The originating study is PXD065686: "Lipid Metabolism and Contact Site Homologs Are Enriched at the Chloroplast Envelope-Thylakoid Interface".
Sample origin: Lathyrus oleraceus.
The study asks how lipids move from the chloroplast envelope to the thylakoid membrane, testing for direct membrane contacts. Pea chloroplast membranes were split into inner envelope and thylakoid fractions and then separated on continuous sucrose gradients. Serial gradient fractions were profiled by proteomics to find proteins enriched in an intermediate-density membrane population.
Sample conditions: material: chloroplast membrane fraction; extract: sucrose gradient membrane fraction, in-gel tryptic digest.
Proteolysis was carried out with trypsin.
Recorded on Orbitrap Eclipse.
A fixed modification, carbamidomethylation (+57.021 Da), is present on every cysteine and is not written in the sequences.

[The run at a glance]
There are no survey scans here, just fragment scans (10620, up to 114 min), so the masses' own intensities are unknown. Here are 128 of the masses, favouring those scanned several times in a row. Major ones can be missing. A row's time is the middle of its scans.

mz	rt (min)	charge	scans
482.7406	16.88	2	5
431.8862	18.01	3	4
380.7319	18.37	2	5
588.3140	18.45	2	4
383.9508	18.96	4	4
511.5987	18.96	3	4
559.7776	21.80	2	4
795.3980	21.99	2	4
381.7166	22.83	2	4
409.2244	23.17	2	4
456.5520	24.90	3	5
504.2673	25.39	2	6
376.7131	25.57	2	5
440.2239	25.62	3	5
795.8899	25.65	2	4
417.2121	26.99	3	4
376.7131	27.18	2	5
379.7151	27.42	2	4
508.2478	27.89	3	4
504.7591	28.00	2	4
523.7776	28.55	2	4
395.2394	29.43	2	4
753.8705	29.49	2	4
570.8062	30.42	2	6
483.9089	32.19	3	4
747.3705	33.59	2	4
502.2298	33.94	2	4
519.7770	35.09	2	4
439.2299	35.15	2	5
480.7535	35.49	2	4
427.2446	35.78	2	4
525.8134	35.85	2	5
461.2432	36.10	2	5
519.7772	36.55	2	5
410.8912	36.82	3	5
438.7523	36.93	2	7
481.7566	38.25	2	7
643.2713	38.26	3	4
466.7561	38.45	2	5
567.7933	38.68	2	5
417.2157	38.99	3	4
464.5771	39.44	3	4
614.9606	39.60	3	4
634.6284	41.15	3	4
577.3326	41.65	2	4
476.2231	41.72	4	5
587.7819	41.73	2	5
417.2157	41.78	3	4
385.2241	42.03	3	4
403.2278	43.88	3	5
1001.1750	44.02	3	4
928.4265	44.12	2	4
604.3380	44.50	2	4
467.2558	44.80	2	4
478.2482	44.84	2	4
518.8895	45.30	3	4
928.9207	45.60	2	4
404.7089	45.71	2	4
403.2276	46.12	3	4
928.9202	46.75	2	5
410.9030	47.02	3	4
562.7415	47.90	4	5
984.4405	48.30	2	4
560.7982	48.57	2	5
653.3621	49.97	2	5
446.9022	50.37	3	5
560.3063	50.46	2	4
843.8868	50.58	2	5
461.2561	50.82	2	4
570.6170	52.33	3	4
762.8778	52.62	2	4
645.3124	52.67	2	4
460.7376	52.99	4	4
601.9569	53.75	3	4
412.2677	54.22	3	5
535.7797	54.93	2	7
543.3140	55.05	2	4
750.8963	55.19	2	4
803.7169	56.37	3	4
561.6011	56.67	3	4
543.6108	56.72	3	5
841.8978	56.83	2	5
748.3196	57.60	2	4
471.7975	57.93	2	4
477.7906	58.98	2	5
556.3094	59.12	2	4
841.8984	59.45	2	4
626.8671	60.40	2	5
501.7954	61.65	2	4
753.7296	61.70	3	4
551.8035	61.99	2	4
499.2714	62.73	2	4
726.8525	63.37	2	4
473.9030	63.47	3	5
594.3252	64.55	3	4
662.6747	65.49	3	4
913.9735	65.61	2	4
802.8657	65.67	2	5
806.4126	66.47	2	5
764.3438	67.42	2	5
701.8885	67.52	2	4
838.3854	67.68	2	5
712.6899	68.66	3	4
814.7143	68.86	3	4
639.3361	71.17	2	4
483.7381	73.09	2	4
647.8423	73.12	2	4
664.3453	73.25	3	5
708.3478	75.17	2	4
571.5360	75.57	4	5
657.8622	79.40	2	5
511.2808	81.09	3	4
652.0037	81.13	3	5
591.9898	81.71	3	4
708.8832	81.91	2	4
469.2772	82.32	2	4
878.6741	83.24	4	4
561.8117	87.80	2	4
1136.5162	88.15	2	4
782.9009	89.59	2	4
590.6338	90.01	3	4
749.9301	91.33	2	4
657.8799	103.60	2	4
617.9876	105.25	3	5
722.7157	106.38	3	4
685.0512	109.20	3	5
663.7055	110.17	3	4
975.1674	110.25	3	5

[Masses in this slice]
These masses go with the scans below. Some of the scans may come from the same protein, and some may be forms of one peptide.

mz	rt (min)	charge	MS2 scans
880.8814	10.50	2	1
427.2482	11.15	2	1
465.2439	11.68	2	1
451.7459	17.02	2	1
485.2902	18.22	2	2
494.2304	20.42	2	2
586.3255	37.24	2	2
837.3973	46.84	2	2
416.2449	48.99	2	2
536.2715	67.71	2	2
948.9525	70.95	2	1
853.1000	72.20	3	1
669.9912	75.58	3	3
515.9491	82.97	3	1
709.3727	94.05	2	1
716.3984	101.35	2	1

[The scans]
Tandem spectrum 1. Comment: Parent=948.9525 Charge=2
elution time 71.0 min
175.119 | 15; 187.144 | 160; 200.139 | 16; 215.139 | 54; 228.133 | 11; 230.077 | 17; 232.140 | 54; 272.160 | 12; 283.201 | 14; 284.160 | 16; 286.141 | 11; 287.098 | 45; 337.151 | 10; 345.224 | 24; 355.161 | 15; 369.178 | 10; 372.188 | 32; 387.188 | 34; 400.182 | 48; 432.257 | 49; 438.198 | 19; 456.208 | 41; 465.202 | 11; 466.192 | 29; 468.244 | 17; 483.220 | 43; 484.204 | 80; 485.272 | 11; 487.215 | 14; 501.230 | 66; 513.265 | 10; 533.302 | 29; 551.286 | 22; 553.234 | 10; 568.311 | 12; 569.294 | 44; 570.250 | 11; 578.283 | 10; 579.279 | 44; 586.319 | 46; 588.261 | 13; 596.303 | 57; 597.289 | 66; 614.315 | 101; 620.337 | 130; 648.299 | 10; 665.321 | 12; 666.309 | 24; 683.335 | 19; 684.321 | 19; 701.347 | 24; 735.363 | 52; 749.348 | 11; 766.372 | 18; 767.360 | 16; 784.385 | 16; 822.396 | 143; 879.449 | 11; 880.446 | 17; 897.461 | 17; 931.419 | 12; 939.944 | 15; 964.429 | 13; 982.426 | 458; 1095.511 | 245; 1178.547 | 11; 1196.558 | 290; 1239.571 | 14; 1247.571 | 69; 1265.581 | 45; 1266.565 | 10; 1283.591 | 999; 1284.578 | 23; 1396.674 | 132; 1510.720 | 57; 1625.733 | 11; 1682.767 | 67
Possible sequences:
1. TLGDNISTLCSDSTSLGR (prob. 99%)
Peak labels:
- 175.119: y(1)
- 232.140: y(2)
- 345.224: y(3)
- 432.257: y(4)
- 533.302: y(5)
- 620.337: y(6)
- 735.363: y(7)
- 822.396: y(8)
- 982.426: y(9)
- 1095.511: y(10)
- 1196.558: y(11)
- 1283.591: y(12)
- 1396.674: y(13)
- 1510.720: y(14)
- 1625.733: y(15)
- 1682.767: y(16)
- 215.139: b(2)
- 272.160: b(3)
- 387.188: b(4)
- 501.230: b(5)
- 614.315: b(6)
- 701.347: b(7)
- 1178.547: y(11)-H2O
- 1265.581: y(12)-H2O
- 1266.565: y(12)-NH3
- 369.178: b(4)-H2O
- 483.220: b(5)-H2O
- 484.204: b(5)-NH3
- 596.303: b(6)-H2O
- 597.289: b(6)-NH3
- 683.335: b(7)-H2O
- 684.321: b(7)-NH3
- 784.385: b(8)-H2O
- 897.461: b(9)-H2O
- 187.144: a(2)
- 586.319: a(6)
- 939.944: parent-H2O(2+)
- 200.139: internal NI-CO
- 228.133: internal NI
- 230.077: internal DN
- 286.141: internal LGD
- 287.098: internal GDN
- 400.182: internal LGDN

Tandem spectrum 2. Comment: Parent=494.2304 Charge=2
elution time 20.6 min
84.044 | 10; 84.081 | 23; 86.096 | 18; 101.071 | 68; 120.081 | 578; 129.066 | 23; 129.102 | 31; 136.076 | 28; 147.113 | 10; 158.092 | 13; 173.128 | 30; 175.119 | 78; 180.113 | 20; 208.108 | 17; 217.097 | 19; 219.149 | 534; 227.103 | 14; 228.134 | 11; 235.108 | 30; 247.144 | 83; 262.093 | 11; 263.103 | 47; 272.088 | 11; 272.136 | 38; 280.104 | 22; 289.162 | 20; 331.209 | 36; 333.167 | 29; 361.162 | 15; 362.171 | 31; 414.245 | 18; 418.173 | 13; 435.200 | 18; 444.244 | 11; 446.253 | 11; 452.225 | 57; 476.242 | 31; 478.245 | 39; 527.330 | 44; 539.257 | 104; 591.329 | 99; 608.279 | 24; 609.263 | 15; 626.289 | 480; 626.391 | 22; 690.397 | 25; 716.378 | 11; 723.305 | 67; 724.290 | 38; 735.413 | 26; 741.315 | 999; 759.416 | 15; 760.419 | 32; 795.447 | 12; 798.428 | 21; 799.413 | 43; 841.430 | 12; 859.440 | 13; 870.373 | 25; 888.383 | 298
Possible sequences:
1. VFDSSYNR (prob. 99%)
Peak labels:
- 175.119: y(1)
- 289.162: y(2)
- 452.225: y(3)
- 539.257: y(4)
- 626.289: y(5)
- 741.315: y(6)
- 888.383: y(7)
- 247.144: b(2)
- 362.171: b(3)
- 158.092: y(1)-NH3
- 272.136: y(2)-NH3
- 435.200: y(3)-NH3
- 608.279: y(5)-H2O
- 609.263: y(5)-NH3
- 723.305: y(6)-H2O
- 724.290: y(6)-NH3
- 870.373: y(7)-H2O
- 219.149: a(2)
- 235.108: internal FD-CO
- 263.103: internal FD
- 120.081: F immonium
- 136.076: Y immonium

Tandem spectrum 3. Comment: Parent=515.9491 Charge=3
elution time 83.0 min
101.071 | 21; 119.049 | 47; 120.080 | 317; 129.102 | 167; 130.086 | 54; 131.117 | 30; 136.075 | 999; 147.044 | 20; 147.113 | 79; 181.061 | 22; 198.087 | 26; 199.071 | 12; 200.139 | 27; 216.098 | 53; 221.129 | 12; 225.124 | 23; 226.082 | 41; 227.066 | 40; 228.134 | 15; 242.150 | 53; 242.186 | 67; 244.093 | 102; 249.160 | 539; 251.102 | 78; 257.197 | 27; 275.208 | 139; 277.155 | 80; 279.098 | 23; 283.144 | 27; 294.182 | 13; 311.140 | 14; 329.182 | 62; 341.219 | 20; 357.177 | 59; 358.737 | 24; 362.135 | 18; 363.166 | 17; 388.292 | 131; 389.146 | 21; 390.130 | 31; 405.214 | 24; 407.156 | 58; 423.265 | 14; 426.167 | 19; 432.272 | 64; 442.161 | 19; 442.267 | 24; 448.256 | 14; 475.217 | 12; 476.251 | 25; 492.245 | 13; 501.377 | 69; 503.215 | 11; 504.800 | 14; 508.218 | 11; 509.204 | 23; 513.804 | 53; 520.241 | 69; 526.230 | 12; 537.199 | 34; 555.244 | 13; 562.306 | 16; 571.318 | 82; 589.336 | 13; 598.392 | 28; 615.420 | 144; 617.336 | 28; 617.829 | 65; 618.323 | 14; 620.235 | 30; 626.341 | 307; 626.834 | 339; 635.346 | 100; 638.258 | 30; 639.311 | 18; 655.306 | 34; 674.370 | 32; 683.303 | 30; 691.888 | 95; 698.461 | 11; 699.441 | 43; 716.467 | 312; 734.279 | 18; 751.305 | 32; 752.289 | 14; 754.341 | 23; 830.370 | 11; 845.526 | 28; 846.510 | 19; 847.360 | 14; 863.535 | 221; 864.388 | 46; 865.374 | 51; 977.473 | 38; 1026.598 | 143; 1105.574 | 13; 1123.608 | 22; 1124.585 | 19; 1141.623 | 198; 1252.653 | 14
Possible sequences:
1. YLQDYFTNILKK (prob. 99%)
Peak labels:
- 147.113: y(1)
- 275.208: y(2)
- 388.292: y(3)
- 501.377: y(4)
- 615.420: y(5)
- 716.467: y(6)
- 358.737: y(6)(2+)
- 863.535: y(7)
- 432.272: y(7)(2+)
- 1026.598: y(8)
- 513.804: y(8)(2+)
- 1141.623: y(9)
- 571.318: y(9)(2+)
- 635.346: y(10)(2+)
- 691.888: y(11)(2+)
- 277.155: b(2)
- 405.214: b(3)
- 520.241: b(4)
- 683.303: b(5)
- 830.370: b(6)
- 129.102: y(1)-H2O
- 130.086: y(1)-NH3
- 257.197: y(2)-H2O
- 598.392: y(5)-NH3
- 698.461: y(6)-H2O
- 699.441: y(6)-NH3
- 845.526: y(7)-H2O
- 846.510: y(7)-NH3
- 423.265: y(7)-H2O(2+)
- 504.800: y(8)-H2O(2+)
- 1123.608: y(9)-H2O
- 562.306: y(9)-H2O(2+)
- 1252.653: y(10)-NH3
- 626.341: y(10)-H2O(2+)
- 626.834: y(10)-NH3(2+)
- 503.215: b(4)-NH3
- 249.160: a(2)
- 492.245: a(4)
- 655.306: a(5)
- 198.087: internal TN-H2O
- 200.139: internal NI-CO
- 216.098: internal TN
- 228.134: internal NI
- 242.150: internal LQ
- 242.186: internal LK
- 244.093: internal QD
- 251.102: internal DY-CO
- 279.098: internal DY
- 283.144: internal YF-CO
- 311.140: internal YF
- 329.182: internal TNI
- 341.219: internal NIL
- 357.177: internal LQD
- 363.166: internal FTN
- 407.156: internal QDY
- 426.167: internal DYF
- 442.267: internal TNIL
- 476.251: internal FTNI
- 526.230: internal YFTN
- 101.071: Q immonium
- 120.080: F immonium
- 136.075: Y immonium

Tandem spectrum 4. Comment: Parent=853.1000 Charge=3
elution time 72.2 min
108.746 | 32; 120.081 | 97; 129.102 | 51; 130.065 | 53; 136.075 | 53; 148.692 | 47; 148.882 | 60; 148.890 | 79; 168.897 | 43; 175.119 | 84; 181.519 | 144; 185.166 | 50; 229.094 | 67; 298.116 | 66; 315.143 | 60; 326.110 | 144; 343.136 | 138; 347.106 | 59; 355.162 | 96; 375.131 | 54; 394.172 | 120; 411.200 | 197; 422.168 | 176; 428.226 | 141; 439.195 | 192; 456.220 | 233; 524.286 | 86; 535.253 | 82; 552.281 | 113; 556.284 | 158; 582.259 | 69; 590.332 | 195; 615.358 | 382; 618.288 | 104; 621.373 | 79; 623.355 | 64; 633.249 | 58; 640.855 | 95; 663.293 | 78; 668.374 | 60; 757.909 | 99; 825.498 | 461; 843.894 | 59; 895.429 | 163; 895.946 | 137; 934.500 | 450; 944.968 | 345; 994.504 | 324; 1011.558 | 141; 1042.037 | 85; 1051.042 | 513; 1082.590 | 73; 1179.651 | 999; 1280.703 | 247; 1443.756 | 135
Possible sequences: not identified

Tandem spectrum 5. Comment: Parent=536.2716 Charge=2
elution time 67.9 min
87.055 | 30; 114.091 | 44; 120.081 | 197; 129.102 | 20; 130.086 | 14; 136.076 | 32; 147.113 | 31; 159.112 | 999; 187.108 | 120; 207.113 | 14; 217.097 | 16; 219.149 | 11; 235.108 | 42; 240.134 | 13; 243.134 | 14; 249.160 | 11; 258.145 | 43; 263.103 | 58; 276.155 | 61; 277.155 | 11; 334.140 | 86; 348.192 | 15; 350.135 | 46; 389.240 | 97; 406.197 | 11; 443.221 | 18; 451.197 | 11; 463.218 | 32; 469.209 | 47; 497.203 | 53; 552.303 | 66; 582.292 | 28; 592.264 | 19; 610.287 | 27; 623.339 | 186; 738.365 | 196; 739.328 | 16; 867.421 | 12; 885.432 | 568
Possible sequences:
1. SVFDAYLEK (prob. 99%)
Peak labels:
- 147.113: y(1)
- 276.155: y(2)
- 389.240: y(3)
- 552.303: y(4)
- 623.339: y(5)
- 738.365: y(6)
- 885.432: y(7)
- 443.221: y(7)(2+)
- 187.108: b(2)
- 129.102: y(1)-H2O
- 130.086: y(1)-NH3
- 258.145: y(2)-H2O
- 867.421: y(7)-H2O
- 159.112: a(2)
- 207.113: internal AY-CO
- 235.108: internal AY
- 243.134: internal LE
- 249.160: internal YL-CO
- 263.103: internal FD
- 277.155: internal YL
- 334.140: internal FDA
- 348.192: internal AYL
- 350.135: internal DAY
- 406.197: internal YLE
- 463.218: internal DAYL
- 497.203: internal FDAY
- 120.081: F immonium
- 136.076: Y immonium

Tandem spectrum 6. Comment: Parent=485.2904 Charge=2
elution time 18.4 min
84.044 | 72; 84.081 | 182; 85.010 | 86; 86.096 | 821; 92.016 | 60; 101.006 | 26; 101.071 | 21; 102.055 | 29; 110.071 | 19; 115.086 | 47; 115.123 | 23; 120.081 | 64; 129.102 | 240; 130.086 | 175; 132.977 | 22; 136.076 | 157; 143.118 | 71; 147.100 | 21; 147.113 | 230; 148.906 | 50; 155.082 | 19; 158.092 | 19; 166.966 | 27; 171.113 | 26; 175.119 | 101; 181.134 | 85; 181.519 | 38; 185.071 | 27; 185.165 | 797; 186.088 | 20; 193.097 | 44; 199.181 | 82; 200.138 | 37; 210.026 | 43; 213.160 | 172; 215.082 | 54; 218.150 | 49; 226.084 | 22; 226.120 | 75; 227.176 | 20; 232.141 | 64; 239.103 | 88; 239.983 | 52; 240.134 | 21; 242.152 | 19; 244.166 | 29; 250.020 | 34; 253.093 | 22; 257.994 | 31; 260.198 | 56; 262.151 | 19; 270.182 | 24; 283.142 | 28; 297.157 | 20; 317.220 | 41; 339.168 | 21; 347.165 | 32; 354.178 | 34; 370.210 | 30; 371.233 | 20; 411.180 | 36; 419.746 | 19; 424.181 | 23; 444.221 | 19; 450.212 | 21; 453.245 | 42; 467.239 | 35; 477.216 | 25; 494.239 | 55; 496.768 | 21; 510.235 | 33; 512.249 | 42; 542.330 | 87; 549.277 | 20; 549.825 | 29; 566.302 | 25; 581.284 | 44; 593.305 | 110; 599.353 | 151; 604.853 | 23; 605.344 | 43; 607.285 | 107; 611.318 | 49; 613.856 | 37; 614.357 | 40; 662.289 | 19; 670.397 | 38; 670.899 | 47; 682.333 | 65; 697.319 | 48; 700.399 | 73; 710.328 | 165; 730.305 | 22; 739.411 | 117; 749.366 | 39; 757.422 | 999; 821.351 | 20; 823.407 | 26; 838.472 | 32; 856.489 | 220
Possible sequences:
1. IVGTGPQAVK (prob. 98%)
Peak labels:
- 147.113: y(1)
- 317.220: y(3)
- 542.330: y(5)
- 599.353: y(6)
- 700.399: y(7)
- 757.422: y(8)
- 856.489: y(9)
- 213.160: b(2)
- 270.182: b(3)
- 371.233: b(4)
- 129.102: y(1)-H2O
- 130.086: y(1)-NH3
- 739.411: y(8)-H2O
- 370.210: y(8)-H2O(2+)
- 838.472: y(9)-H2O
- 419.746: y(9)-H2O(2+)
- 185.165: a(2)
- 143.118: internal AV-CO
- 155.082: internal GP
- 171.113: internal AV
- 226.120: internal PQ
- 283.142: internal GPQ
- 297.157: internal PQA
- 354.178: internal GPQA
- 84.044: Q-NH3 immonium
- 84.081: K-NH3 immonium
- 86.096: L/I immonium
- 101.071: Q immonium

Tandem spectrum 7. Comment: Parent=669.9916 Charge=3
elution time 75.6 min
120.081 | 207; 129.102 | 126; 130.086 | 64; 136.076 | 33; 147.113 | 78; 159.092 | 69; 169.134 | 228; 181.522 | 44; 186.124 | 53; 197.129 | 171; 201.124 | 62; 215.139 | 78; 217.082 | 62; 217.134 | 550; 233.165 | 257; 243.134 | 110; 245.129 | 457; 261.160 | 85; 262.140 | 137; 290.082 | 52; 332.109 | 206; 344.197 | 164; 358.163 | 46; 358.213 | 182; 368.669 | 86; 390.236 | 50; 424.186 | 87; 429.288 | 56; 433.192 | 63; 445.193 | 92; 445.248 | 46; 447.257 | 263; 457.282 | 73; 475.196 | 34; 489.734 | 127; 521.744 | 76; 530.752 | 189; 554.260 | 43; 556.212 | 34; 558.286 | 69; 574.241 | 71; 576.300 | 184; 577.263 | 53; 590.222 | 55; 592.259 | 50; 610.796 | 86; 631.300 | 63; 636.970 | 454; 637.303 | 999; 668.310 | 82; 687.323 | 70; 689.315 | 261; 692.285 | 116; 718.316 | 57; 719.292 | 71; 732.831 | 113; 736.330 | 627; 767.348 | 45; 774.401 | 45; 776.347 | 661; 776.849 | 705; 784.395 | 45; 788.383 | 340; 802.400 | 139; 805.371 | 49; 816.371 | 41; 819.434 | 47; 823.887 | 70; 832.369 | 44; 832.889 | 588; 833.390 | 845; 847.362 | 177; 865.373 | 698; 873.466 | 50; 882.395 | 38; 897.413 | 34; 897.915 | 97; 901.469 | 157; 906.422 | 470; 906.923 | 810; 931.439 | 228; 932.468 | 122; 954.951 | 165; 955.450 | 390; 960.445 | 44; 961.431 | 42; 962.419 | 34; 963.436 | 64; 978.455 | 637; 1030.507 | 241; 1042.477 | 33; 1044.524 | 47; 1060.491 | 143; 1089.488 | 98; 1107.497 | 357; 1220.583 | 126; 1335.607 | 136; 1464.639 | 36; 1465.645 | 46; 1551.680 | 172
Possible sequences:
1. VPFISEDLELECEGKDK (prob. 99%)
Peak labels:
- 147.113: y(1)
- 262.140: y(2)
- 390.236: y(3)
- 447.257: y(4)
- 576.300: y(5)
- 736.330: y(6)
- 368.669: y(6)(2+)
- 865.373: y(7)
- 433.192: y(7)(2+)
- 978.455: y(8)
- 489.734: y(8)(2+)
- 1107.497: y(9)
- 554.260: y(9)(2+)
- 1220.583: y(10)
- 610.796: y(10)(2+)
- 1335.607: y(11)
- 668.310: y(11)(2+)
- 732.831: y(12)(2+)
- 1551.680: y(13)
- 776.347: y(13)(2+)
- 832.889: y(14)(2+)
- 906.422: y(15)(2+)
- 954.951: y(16)(2+)
- 636.970: y(16)(3+)
- 197.129: b(2)
- 344.197: b(3)
- 457.282: b(4)
- 788.383: b(7)
- 901.469: b(8)
- 1030.507: b(9)
- 931.439: b(16)(2+)
- 129.102: y(1)-H2O
- 130.086: y(1)-NH3
- 558.286: y(5)-H2O
- 718.316: y(6)-H2O
- 847.362: y(7)-H2O
- 424.186: y(7)-H2O(2+)
- 960.445: y(8)-H2O
- 961.431: y(8)-NH3
- 1089.488: y(9)-H2O
- 767.348: y(13)-H2O(2+)
- 823.887: y(14)-H2O(2+)
- 897.413: y(15)-H2O(2+)
- 897.915: y(15)-NH3(2+)
- 169.134: a(2)
- 429.288: a(4)
- 186.124: internal GK
- 201.124: internal IS
- 215.139: internal LE-CO
- 217.082: internal SE
- 217.134: internal PF-CO
- 233.165: internal FI-CO
- 243.134: internal LE
- 245.129: internal PF
- 261.160: internal FI
- 290.082: internal EC
- 332.109: internal SED
- 358.163: internal EDL
- 358.213: internal PFI
- 445.193: internal ISED
- 445.248: internal PFIS
- 475.196: internal CEGK
- 689.315: internal PFISED
- 120.081: F immonium
- 637.303: y(16)(3+) M+1
- 776.849: y(13)(2+) M+1
- 833.390: y(14)(2+) M+1
- 906.923: y(15)(2+) M+1

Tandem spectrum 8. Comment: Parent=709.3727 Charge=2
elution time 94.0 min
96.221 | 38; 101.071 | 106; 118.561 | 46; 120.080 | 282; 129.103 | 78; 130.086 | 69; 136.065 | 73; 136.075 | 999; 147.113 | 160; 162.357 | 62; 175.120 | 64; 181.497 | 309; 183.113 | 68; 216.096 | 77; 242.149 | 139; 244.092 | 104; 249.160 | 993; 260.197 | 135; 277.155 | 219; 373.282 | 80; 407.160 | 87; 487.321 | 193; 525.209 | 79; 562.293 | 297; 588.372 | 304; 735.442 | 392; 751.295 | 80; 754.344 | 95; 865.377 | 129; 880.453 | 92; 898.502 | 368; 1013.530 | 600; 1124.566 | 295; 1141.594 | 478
Against scan 3, this peptide measures about 128.09 Da lighter. Recurring here: scan 3's b(2) and y(1). Moved by the same mass: that scan's y(3) to 260.197 (y(2) here), y(4) to 373.282 (y(3) here), y(5) to 487.321 (y(4) here), y(6) to 588.372 (y(5) here), y(7) to 735.442 (y(6) here).
Possible sequences:
1. YLQDYFTNILK (prob. 99%)
Peak labels:
- 147.113: y(1)
- 260.197: y(2)
- 373.282: y(3)
- 487.321: y(4)
- 588.372: y(5)
- 735.442: y(6)
- 898.502: y(7)
- 1013.530: y(8)
- 1141.594: y(9)
- 277.155: b(2)
- 129.103: y(1)-H2O
- 130.086: y(1)-NH3
- 1124.566: y(9)-NH3
- 562.293: y(9)-H2O(2+)
- 249.160: a(2)
- 216.096: internal TN
- 242.149: internal LQ
- 244.092: internal QD
- 101.071: Q immonium
- 120.080: F immonium
- 136.075: Y immonium

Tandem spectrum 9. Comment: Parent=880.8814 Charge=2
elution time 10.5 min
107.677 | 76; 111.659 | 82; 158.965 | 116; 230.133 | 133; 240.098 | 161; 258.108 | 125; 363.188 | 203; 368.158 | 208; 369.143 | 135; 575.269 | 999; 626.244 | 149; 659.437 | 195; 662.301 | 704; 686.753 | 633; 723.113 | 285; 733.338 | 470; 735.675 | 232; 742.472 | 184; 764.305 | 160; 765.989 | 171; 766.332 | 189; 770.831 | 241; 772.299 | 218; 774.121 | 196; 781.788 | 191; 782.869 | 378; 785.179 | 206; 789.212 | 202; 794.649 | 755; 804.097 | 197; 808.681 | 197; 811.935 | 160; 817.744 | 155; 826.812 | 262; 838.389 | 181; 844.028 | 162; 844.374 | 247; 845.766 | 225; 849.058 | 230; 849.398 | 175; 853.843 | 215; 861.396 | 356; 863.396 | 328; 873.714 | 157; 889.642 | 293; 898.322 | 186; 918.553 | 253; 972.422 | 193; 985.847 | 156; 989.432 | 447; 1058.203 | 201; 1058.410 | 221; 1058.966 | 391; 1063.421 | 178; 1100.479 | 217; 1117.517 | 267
Possible sequences:
1. EEEQQQQQASPDSEK (prob. 98%)
Peak labels:
- 363.188: y(3)
- 575.269: y(5)
- 662.301: y(6)
- 733.338: y(7)
- 861.396: y(8)
- 1117.517: y(10)
- 844.374: y(8)-NH3
- 972.422: y(9)-NH3
- 1100.479: y(10)-NH3
- 626.244: b(5)-H2O

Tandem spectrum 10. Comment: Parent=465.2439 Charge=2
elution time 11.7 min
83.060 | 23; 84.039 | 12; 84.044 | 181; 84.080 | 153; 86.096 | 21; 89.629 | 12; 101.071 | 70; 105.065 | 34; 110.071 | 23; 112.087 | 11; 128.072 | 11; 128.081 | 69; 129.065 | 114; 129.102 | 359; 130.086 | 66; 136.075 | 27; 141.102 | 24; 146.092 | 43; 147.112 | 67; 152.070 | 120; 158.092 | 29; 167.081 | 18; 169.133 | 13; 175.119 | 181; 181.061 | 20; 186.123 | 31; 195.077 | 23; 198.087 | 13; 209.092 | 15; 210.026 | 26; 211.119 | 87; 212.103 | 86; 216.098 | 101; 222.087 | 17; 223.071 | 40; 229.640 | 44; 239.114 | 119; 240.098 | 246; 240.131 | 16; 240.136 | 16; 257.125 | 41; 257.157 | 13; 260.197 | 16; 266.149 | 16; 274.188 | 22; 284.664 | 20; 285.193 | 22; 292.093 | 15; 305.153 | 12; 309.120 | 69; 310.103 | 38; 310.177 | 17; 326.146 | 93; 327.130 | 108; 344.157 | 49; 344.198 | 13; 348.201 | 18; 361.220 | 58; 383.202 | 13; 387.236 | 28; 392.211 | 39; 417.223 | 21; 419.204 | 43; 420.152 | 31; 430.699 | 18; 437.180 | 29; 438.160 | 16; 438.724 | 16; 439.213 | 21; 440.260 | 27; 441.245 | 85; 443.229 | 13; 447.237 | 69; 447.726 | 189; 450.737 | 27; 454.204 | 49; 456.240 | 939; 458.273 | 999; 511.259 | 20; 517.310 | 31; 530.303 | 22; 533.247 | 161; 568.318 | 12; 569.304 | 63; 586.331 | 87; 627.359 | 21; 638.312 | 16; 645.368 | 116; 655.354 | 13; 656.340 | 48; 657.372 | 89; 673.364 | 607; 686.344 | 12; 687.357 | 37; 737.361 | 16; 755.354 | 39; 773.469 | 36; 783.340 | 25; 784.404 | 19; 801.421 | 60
Possible sequences:
1. QQSQPSVR (prob. 99%)
Peak labels:
- 175.119: y(1)
- 274.188: y(2)
- 361.220: y(3)
- 458.273: y(4)
- 229.640: y(4)(2+)
- 586.331: y(5)
- 673.364: y(6)
- 801.421: y(7)
- 257.125: b(2)
- 344.157: b(3)
- 158.092: y(1)-NH3
- 440.260: y(4)-H2O
- 441.245: y(4)-NH3
- 568.318: y(5)-H2O
- 569.304: y(5)-NH3
- 284.664: y(5)-H2O(2+)
- 655.354: y(6)-H2O
- 656.340: y(6)-NH3
- 392.211: y(7)-H2O(2+)
- 239.114: b(2)-H2O
- 240.098: b(2)-NH3
- 326.146: b(3)-H2O
- 327.130: b(3)-NH3
- 454.204: b(4)-H2O
- 737.361: b(7)-H2O
- 101.071: a(1)
- 456.240: parent-H2O(2+)
- 198.087: internal QS-H2O
- 216.098: internal QS
- 84.044: Q-NH3 immonium
- 112.087: R-NH3 immonium

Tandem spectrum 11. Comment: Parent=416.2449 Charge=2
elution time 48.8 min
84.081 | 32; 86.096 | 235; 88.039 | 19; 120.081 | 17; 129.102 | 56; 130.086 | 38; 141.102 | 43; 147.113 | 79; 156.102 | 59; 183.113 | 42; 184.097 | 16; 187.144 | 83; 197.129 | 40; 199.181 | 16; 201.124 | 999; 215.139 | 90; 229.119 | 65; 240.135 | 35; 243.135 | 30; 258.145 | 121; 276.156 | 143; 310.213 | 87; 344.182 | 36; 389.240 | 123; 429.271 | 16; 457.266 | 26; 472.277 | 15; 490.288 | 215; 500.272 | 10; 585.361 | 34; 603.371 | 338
Possible sequences:
1. DIITLEK (prob. 99%)
Peak labels:
- 147.113: y(1)
- 276.156: y(2)
- 389.240: y(3)
- 490.288: y(4)
- 603.371: y(5)
- 229.119: b(2)
- 129.102: y(1)-H2O
- 130.086: y(1)-NH3
- 258.145: y(2)-H2O
- 472.277: y(4)-H2O
- 585.361: y(5)-H2O
- 88.039: a(1)
- 201.124: a(2)
- 187.144: internal IT-CO
- 197.129: internal IT-H2O
- 215.139: internal IT
- 243.135: internal LE
- 344.182: internal TLE
- 457.266: internal ITLE
- 84.081: K-NH3 immonium
- 86.096: L/I immonium

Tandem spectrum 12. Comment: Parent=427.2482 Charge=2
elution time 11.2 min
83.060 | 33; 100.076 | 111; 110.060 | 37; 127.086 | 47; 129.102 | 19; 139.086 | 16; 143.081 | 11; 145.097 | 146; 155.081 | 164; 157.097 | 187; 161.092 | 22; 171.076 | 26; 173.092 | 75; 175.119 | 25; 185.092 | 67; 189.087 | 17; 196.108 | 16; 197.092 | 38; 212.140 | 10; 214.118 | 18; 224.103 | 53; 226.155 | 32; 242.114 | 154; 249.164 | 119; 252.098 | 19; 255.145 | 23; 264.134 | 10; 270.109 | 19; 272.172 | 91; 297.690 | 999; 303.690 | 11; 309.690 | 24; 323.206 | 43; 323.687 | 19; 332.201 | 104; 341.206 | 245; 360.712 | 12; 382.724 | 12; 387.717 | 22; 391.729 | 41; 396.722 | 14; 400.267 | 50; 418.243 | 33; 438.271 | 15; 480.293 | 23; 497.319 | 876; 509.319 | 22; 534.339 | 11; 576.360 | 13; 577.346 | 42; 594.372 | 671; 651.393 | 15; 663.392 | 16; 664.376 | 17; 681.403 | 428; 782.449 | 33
Possible sequences:
1. STAPPPKR (prob. 90%)
2. STAPPKPR (prob. 5%)
Two adjacent residues could be the other way round.
Peak labels, assuming the first:
- 175.119: y(1)
- 400.267: y(3)
- 497.319: y(4)
- 249.164: y(4)(2+)
- 594.372: y(5)
- 297.690: y(5)(2+)
- 189.087: b(2)
- 480.293: y(4)-NH3
- 577.346: y(5)-NH3
- 171.076: b(2)-H2O
- 242.114: b(3)-H2O
- 161.092: a(2)
- 418.243: parent-H2O(2+)
- 145.097: internal TA-CO
- 155.081: internal TA-H2O
- 173.092: internal TA
- 226.155: internal PK
- 323.206: internal PPK

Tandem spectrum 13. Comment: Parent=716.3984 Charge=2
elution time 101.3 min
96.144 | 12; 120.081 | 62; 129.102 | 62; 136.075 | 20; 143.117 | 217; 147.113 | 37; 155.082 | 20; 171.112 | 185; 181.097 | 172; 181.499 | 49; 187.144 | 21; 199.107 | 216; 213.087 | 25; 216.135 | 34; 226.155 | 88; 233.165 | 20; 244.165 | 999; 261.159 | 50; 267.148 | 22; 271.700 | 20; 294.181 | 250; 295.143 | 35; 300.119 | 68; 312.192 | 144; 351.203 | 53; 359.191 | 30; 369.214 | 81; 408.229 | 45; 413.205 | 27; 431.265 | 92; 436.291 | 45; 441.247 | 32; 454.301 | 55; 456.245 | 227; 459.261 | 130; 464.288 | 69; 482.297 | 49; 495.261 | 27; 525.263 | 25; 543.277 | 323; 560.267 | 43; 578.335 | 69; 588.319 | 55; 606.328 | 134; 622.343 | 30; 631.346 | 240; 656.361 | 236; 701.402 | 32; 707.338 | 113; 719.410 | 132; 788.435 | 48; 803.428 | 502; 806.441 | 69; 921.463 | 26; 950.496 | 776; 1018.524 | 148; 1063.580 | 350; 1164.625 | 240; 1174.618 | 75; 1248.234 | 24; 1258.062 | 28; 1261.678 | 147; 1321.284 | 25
Possible sequences:
1. GLPTLFFISPDPK (prob. 99%)
Peak labels:
- 147.113: y(1)
- 244.165: y(2)
- 359.191: y(3)
- 456.245: y(4)
- 543.277: y(5)
- 656.361: y(6)
- 803.428: y(7)
- 950.496: y(8)
- 1063.580: y(9)
- 1164.625: y(10)
- 1261.678: y(11)
- 631.346: y(11)(2+)
- 171.112: b(2)
- 369.214: b(4)
- 482.297: b(5)
- 129.102: y(1)-H2O
- 226.155: y(2)-H2O
- 525.263: y(5)-H2O
- 622.343: y(11)-H2O(2+)
- 351.203: b(4)-H2O
- 464.288: b(5)-H2O
- 143.117: a(2)
- 454.301: a(5)
- 181.097: internal PT-H2O
- 199.107: internal PT
- 213.087: internal PD
- 233.165: internal LF-CO
- 261.159: internal LF
- 267.148: internal FF-CO
- 294.181: internal LPT-H2O
- 295.143: internal FF
- 300.119: internal SPD
- 312.192: internal LPT
- 408.229: internal LFF
- 413.205: internal ISPD
- 459.261: internal PTLF
- 495.261: internal FFIS
- 606.328: internal PTLFF
- 719.410: internal PTLFFI
- 120.081: F immonium

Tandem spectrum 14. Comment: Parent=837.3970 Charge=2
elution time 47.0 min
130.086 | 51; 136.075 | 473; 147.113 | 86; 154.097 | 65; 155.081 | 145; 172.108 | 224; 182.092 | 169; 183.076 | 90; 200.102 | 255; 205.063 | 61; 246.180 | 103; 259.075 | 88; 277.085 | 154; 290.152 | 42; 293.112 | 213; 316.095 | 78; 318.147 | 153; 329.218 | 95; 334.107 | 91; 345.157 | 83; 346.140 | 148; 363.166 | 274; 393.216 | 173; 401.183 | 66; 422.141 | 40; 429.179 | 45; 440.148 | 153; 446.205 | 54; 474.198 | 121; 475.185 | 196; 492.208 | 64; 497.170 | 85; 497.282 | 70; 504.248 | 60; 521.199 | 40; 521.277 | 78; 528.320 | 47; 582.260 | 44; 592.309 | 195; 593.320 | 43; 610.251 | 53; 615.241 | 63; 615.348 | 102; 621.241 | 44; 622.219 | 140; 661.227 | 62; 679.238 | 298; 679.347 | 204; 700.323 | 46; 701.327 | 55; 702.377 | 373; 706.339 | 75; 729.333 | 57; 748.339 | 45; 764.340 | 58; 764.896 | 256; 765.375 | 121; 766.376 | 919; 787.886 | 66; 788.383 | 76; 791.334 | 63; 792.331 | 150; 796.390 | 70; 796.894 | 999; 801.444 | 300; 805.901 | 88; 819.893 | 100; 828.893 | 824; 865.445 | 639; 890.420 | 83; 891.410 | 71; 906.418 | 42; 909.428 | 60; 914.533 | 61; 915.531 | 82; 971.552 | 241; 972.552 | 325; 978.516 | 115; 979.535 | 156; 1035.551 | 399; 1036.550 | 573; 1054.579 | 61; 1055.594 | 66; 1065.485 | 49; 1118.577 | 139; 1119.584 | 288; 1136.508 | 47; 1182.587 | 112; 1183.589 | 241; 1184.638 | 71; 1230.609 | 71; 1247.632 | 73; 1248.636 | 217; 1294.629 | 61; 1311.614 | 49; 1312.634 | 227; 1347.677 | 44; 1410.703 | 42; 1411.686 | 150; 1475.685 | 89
Possible sequences:
1. QAYEM[Oxidation]GLVSSAQM[Oxidation]VK (prob. 99%)
Peak labels:
- 147.113: y(1)
- 246.180: y(2)
- 393.216: y(3)
- 521.277: y(4)
- 592.309: y(5)
- 679.347: y(6)
- 766.376: y(7)
- 865.445: y(8)
- 978.516: y(9)
- 1035.551: y(10)
- 1182.587: y(11)
- 1311.614: y(12)
- 200.102: b(2)
- 363.166: b(3)
- 492.208: b(4)
- 130.086: y(1)-NH3
- 329.218: y(3)-CH4SO
- 504.248: y(4)-NH3
- 615.348: y(6)-CH4SO
- 702.377: y(7)-CH4SO
- 801.444: y(8)-CH4SO
- 914.533: y(9)-CH4SO
- 971.552: y(10)-CH4SO
- 1247.632: y(12)-CH4SO
- 729.333: y(13)-NH3(2+)
- 182.092: b(2)-H2O
- 183.076: b(2)-NH3
- 345.157: b(3)-H2O
- 346.140: b(3)-NH3
- 474.198: b(4)-H2O
- 475.185: b(4)-NH3
- 621.241: b(5)-H2O
- 622.219: b(5)-NH3
- 679.238: b(6)-NH3
- 791.334: b(7)-H2O
- 792.331: b(7)-NH3
- 890.420: b(8)-H2O
- 1136.508: b(11)-NH3
- 172.108: a(2)
- 828.893: parent-NH3(2+)
- 205.063: internal M[Oxidation]G
- 259.075: internal EM[Oxidation]-H2O
- 277.085: internal EM[Oxidation]
- 293.112: internal YE
- 316.095: internal EM[Oxidation]G-H2O
- 318.147: internal M[Oxidation]GL
- 334.107: internal EM[Oxidation]G
- 422.141: internal YEM[Oxidation]-H2O
- 440.148: internal YEM[Oxidation]
- 446.205: internal AQM[Oxidation]V
- 497.170: internal YEM[Oxidation]G
- 136.075: Y immonium

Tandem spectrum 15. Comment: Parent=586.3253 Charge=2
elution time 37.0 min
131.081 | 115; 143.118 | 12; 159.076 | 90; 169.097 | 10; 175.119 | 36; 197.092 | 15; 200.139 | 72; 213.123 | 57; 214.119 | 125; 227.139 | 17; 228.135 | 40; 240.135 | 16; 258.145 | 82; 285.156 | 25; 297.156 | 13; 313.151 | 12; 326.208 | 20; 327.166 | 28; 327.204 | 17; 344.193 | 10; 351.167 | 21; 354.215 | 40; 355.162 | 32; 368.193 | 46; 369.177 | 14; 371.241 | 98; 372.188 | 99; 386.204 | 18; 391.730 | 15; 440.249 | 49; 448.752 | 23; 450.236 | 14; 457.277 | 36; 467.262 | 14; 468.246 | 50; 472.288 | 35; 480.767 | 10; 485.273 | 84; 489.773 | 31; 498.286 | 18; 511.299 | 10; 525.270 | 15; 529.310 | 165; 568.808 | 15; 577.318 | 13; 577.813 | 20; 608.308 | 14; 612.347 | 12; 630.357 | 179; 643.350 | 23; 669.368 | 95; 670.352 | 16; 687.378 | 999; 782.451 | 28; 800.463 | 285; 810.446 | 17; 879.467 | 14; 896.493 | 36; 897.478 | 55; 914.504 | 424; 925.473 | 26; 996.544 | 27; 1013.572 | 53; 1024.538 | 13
Possible sequences:
1. SAVNLGTGTPVR (prob. 99%)
Peak labels:
- 175.119: y(1)
- 371.241: y(3)
- 472.288: y(4)
- 529.310: y(5)
- 630.357: y(6)
- 687.378: y(7)
- 344.193: y(7)(2+)
- 800.463: y(8)
- 914.504: y(9)
- 1013.572: y(10)
- 159.076: b(2)
- 258.145: b(3)
- 372.188: b(4)
- 485.273: b(5)
- 354.215: y(3)-NH3
- 511.299: y(5)-H2O
- 612.347: y(6)-H2O
- 669.368: y(7)-H2O
- 670.352: y(7)-NH3
- 782.451: y(8)-H2O
- 391.730: y(8)-H2O(2+)
- 896.493: y(9)-H2O
- 897.478: y(9)-NH3
- 448.752: y(9)-H2O(2+)
- 996.544: y(10)-NH3
- 498.286: y(10)-H2O(2+)
- 240.135: b(3)-H2O
- 355.162: b(4)-NH3
- 467.262: b(5)-H2O
- 468.246: b(5)-NH3
- 525.270: b(6)-NH3
- 131.081: a(2)
- 457.277: a(5)
- 577.318: parent-H2O(2+)
- 577.813: parent-NH3(2+)
- 200.139: internal NL-CO
- 214.119: internal VN
- 228.135: internal NL
- 285.156: internal AVN
- 327.204: internal VNL
- 386.204: internal NLGT

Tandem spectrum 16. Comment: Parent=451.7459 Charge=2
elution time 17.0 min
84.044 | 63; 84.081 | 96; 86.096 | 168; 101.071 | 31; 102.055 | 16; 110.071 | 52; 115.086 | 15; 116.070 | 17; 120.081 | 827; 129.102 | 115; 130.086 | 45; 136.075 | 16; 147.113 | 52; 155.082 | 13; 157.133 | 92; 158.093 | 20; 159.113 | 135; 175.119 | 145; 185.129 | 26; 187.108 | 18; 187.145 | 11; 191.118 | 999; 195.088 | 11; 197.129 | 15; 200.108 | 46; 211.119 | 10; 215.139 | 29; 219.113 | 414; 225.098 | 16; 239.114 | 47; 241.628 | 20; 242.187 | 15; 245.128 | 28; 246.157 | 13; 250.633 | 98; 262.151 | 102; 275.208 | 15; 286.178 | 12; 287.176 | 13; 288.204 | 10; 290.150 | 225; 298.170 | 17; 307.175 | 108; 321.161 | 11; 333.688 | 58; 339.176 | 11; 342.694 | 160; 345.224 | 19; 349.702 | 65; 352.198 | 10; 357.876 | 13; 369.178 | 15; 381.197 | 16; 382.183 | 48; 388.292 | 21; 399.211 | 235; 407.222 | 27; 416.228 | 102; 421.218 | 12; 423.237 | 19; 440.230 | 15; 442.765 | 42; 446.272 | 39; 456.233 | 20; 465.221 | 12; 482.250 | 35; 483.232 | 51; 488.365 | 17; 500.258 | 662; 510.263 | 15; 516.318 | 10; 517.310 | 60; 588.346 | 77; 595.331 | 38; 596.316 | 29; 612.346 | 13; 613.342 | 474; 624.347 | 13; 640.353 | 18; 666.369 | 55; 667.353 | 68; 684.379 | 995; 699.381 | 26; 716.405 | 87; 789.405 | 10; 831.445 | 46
Possible sequences:
1. AFALTHSR (prob. 99%)
Peak labels:
- 175.119: y(1)
- 262.151: y(2)
- 399.211: y(3)
- 500.258: y(4)
- 250.633: y(4)(2+)
- 613.342: y(5)
- 307.175: y(5)(2+)
- 684.379: y(6)
- 342.694: y(6)(2+)
- 831.445: y(7)
- 416.228: y(7)(2+)
- 219.113: b(2)
- 290.150: b(3)
- 158.093: y(1)-NH3
- 245.128: y(2)-NH3
- 381.197: y(3)-H2O
- 382.183: y(3)-NH3
- 482.250: y(4)-H2O
- 483.232: y(4)-NH3
- 241.628: y(4)-H2O(2+)
- 595.331: y(5)-H2O
- 596.316: y(5)-NH3
- 298.170: y(5)-H2O(2+)
- 666.369: y(6)-H2O
- 667.353: y(6)-NH3
- 333.688: y(6)-H2O(2+)
- 407.222: y(7)-H2O(2+)
- 191.118: a(2)
- 157.133: internal AL-CO
- 185.129: internal AL
- 187.145: internal LT-CO
- 197.129: internal LT-H2O
- 211.119: internal TH-CO
- 215.139: internal LT
- 225.098: internal HS
- 239.114: internal TH
- 286.178: internal ALT
- 352.198: internal LTH
- 423.237: internal ALTH
- 86.096: L/I immonium
- 110.071: H immonium
- 120.081: F immonium

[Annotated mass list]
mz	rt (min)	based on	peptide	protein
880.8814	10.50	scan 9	EEEQQQQQASPDSEK	Rubredoxin-like domain-containing protein (A0A9D5ADT6)
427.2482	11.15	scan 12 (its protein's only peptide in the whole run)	STAPPPKR	Folate transporter 1 (A0A9D4XCF6) (rests on one peptide)
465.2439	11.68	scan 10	QQSQPSVR	Insulin-induced protein family (A0A9D4WA19)
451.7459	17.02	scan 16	AFALTHSR	Cytochrome P450 monooxygenase 28 (A0A9D4YPN0)
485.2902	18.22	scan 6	IVGTGPQAVK	peptidylprolyl isomerase (A0A9D4VMD4)
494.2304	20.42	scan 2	VFDSSYNR	peptidylprolyl isomerase (A0A9D4VMD4)
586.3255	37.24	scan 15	SAVNLGTGTPVR	NmrA-like domain-containing protein (A0A9D4WIR4)
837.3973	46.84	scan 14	QAYEM[Oxidation]GLVSSAQM[Oxidation]VK	Protein RETICULATA-RELATED 1, chloroplastic (A0A9D5ALS9)
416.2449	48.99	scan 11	DIITLEK	NmrA-like domain-containing protein (A0A9D4WIR4)
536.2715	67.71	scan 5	SVFDAYLEK	Photosystem I reaction center subunit N, chloroplastic (A0A9D4WLL5)
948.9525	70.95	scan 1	TLGDNISTLCSDSTSLGR	Cytochrome P450 monooxygenase 28 (A0A9D4YPN0)
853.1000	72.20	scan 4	unassigned	-
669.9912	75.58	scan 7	VPFISEDLELECEGKDK	Photosystem I reaction center subunit N, chloroplastic (A0A9D4WLL5)
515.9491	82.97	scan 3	YLQDYFTNILKK	NmrA-like domain-containing protein (A0A9D4WIR4)
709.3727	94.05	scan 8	YLQDYFTNILK	NmrA-like domain-containing protein (A0A9D4WIR4)
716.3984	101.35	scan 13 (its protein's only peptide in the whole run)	GLPTLFFISPDPK	Thioredoxin domain-containing protein (A0A9D4WYK3) (rests on one peptide)

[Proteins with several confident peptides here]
- Scans 1 and 16: 2 peptides of Cytochrome P450 monooxygenase 28 (KIW84_010534, A0A9D4YPN0). These scans cover residues 78-95 and 173-180 of its 301 residues.
- Scans 2 and 6: 2 peptides of peptidylprolyl isomerase (KIW84_072207, A0A9D4VMD4). These scans cover residues 106-115 and 132-139 of its 215 residues.
- Scans 3, 8, 11 and 15: 4 peptides of NmrA-like domain-containing protein (KIW84_050015, A0A9D4WIR4). These scans cover residues 61-72 and 356-374 of its 389 residues.
- Scans 5 and 7: 2 peptides of Photosystem I reaction center subunit N, chloroplastic (KIW84_052037, A0A9D4WLL5). These scans cover residues 86-94 and 143-159 of its 170 residues.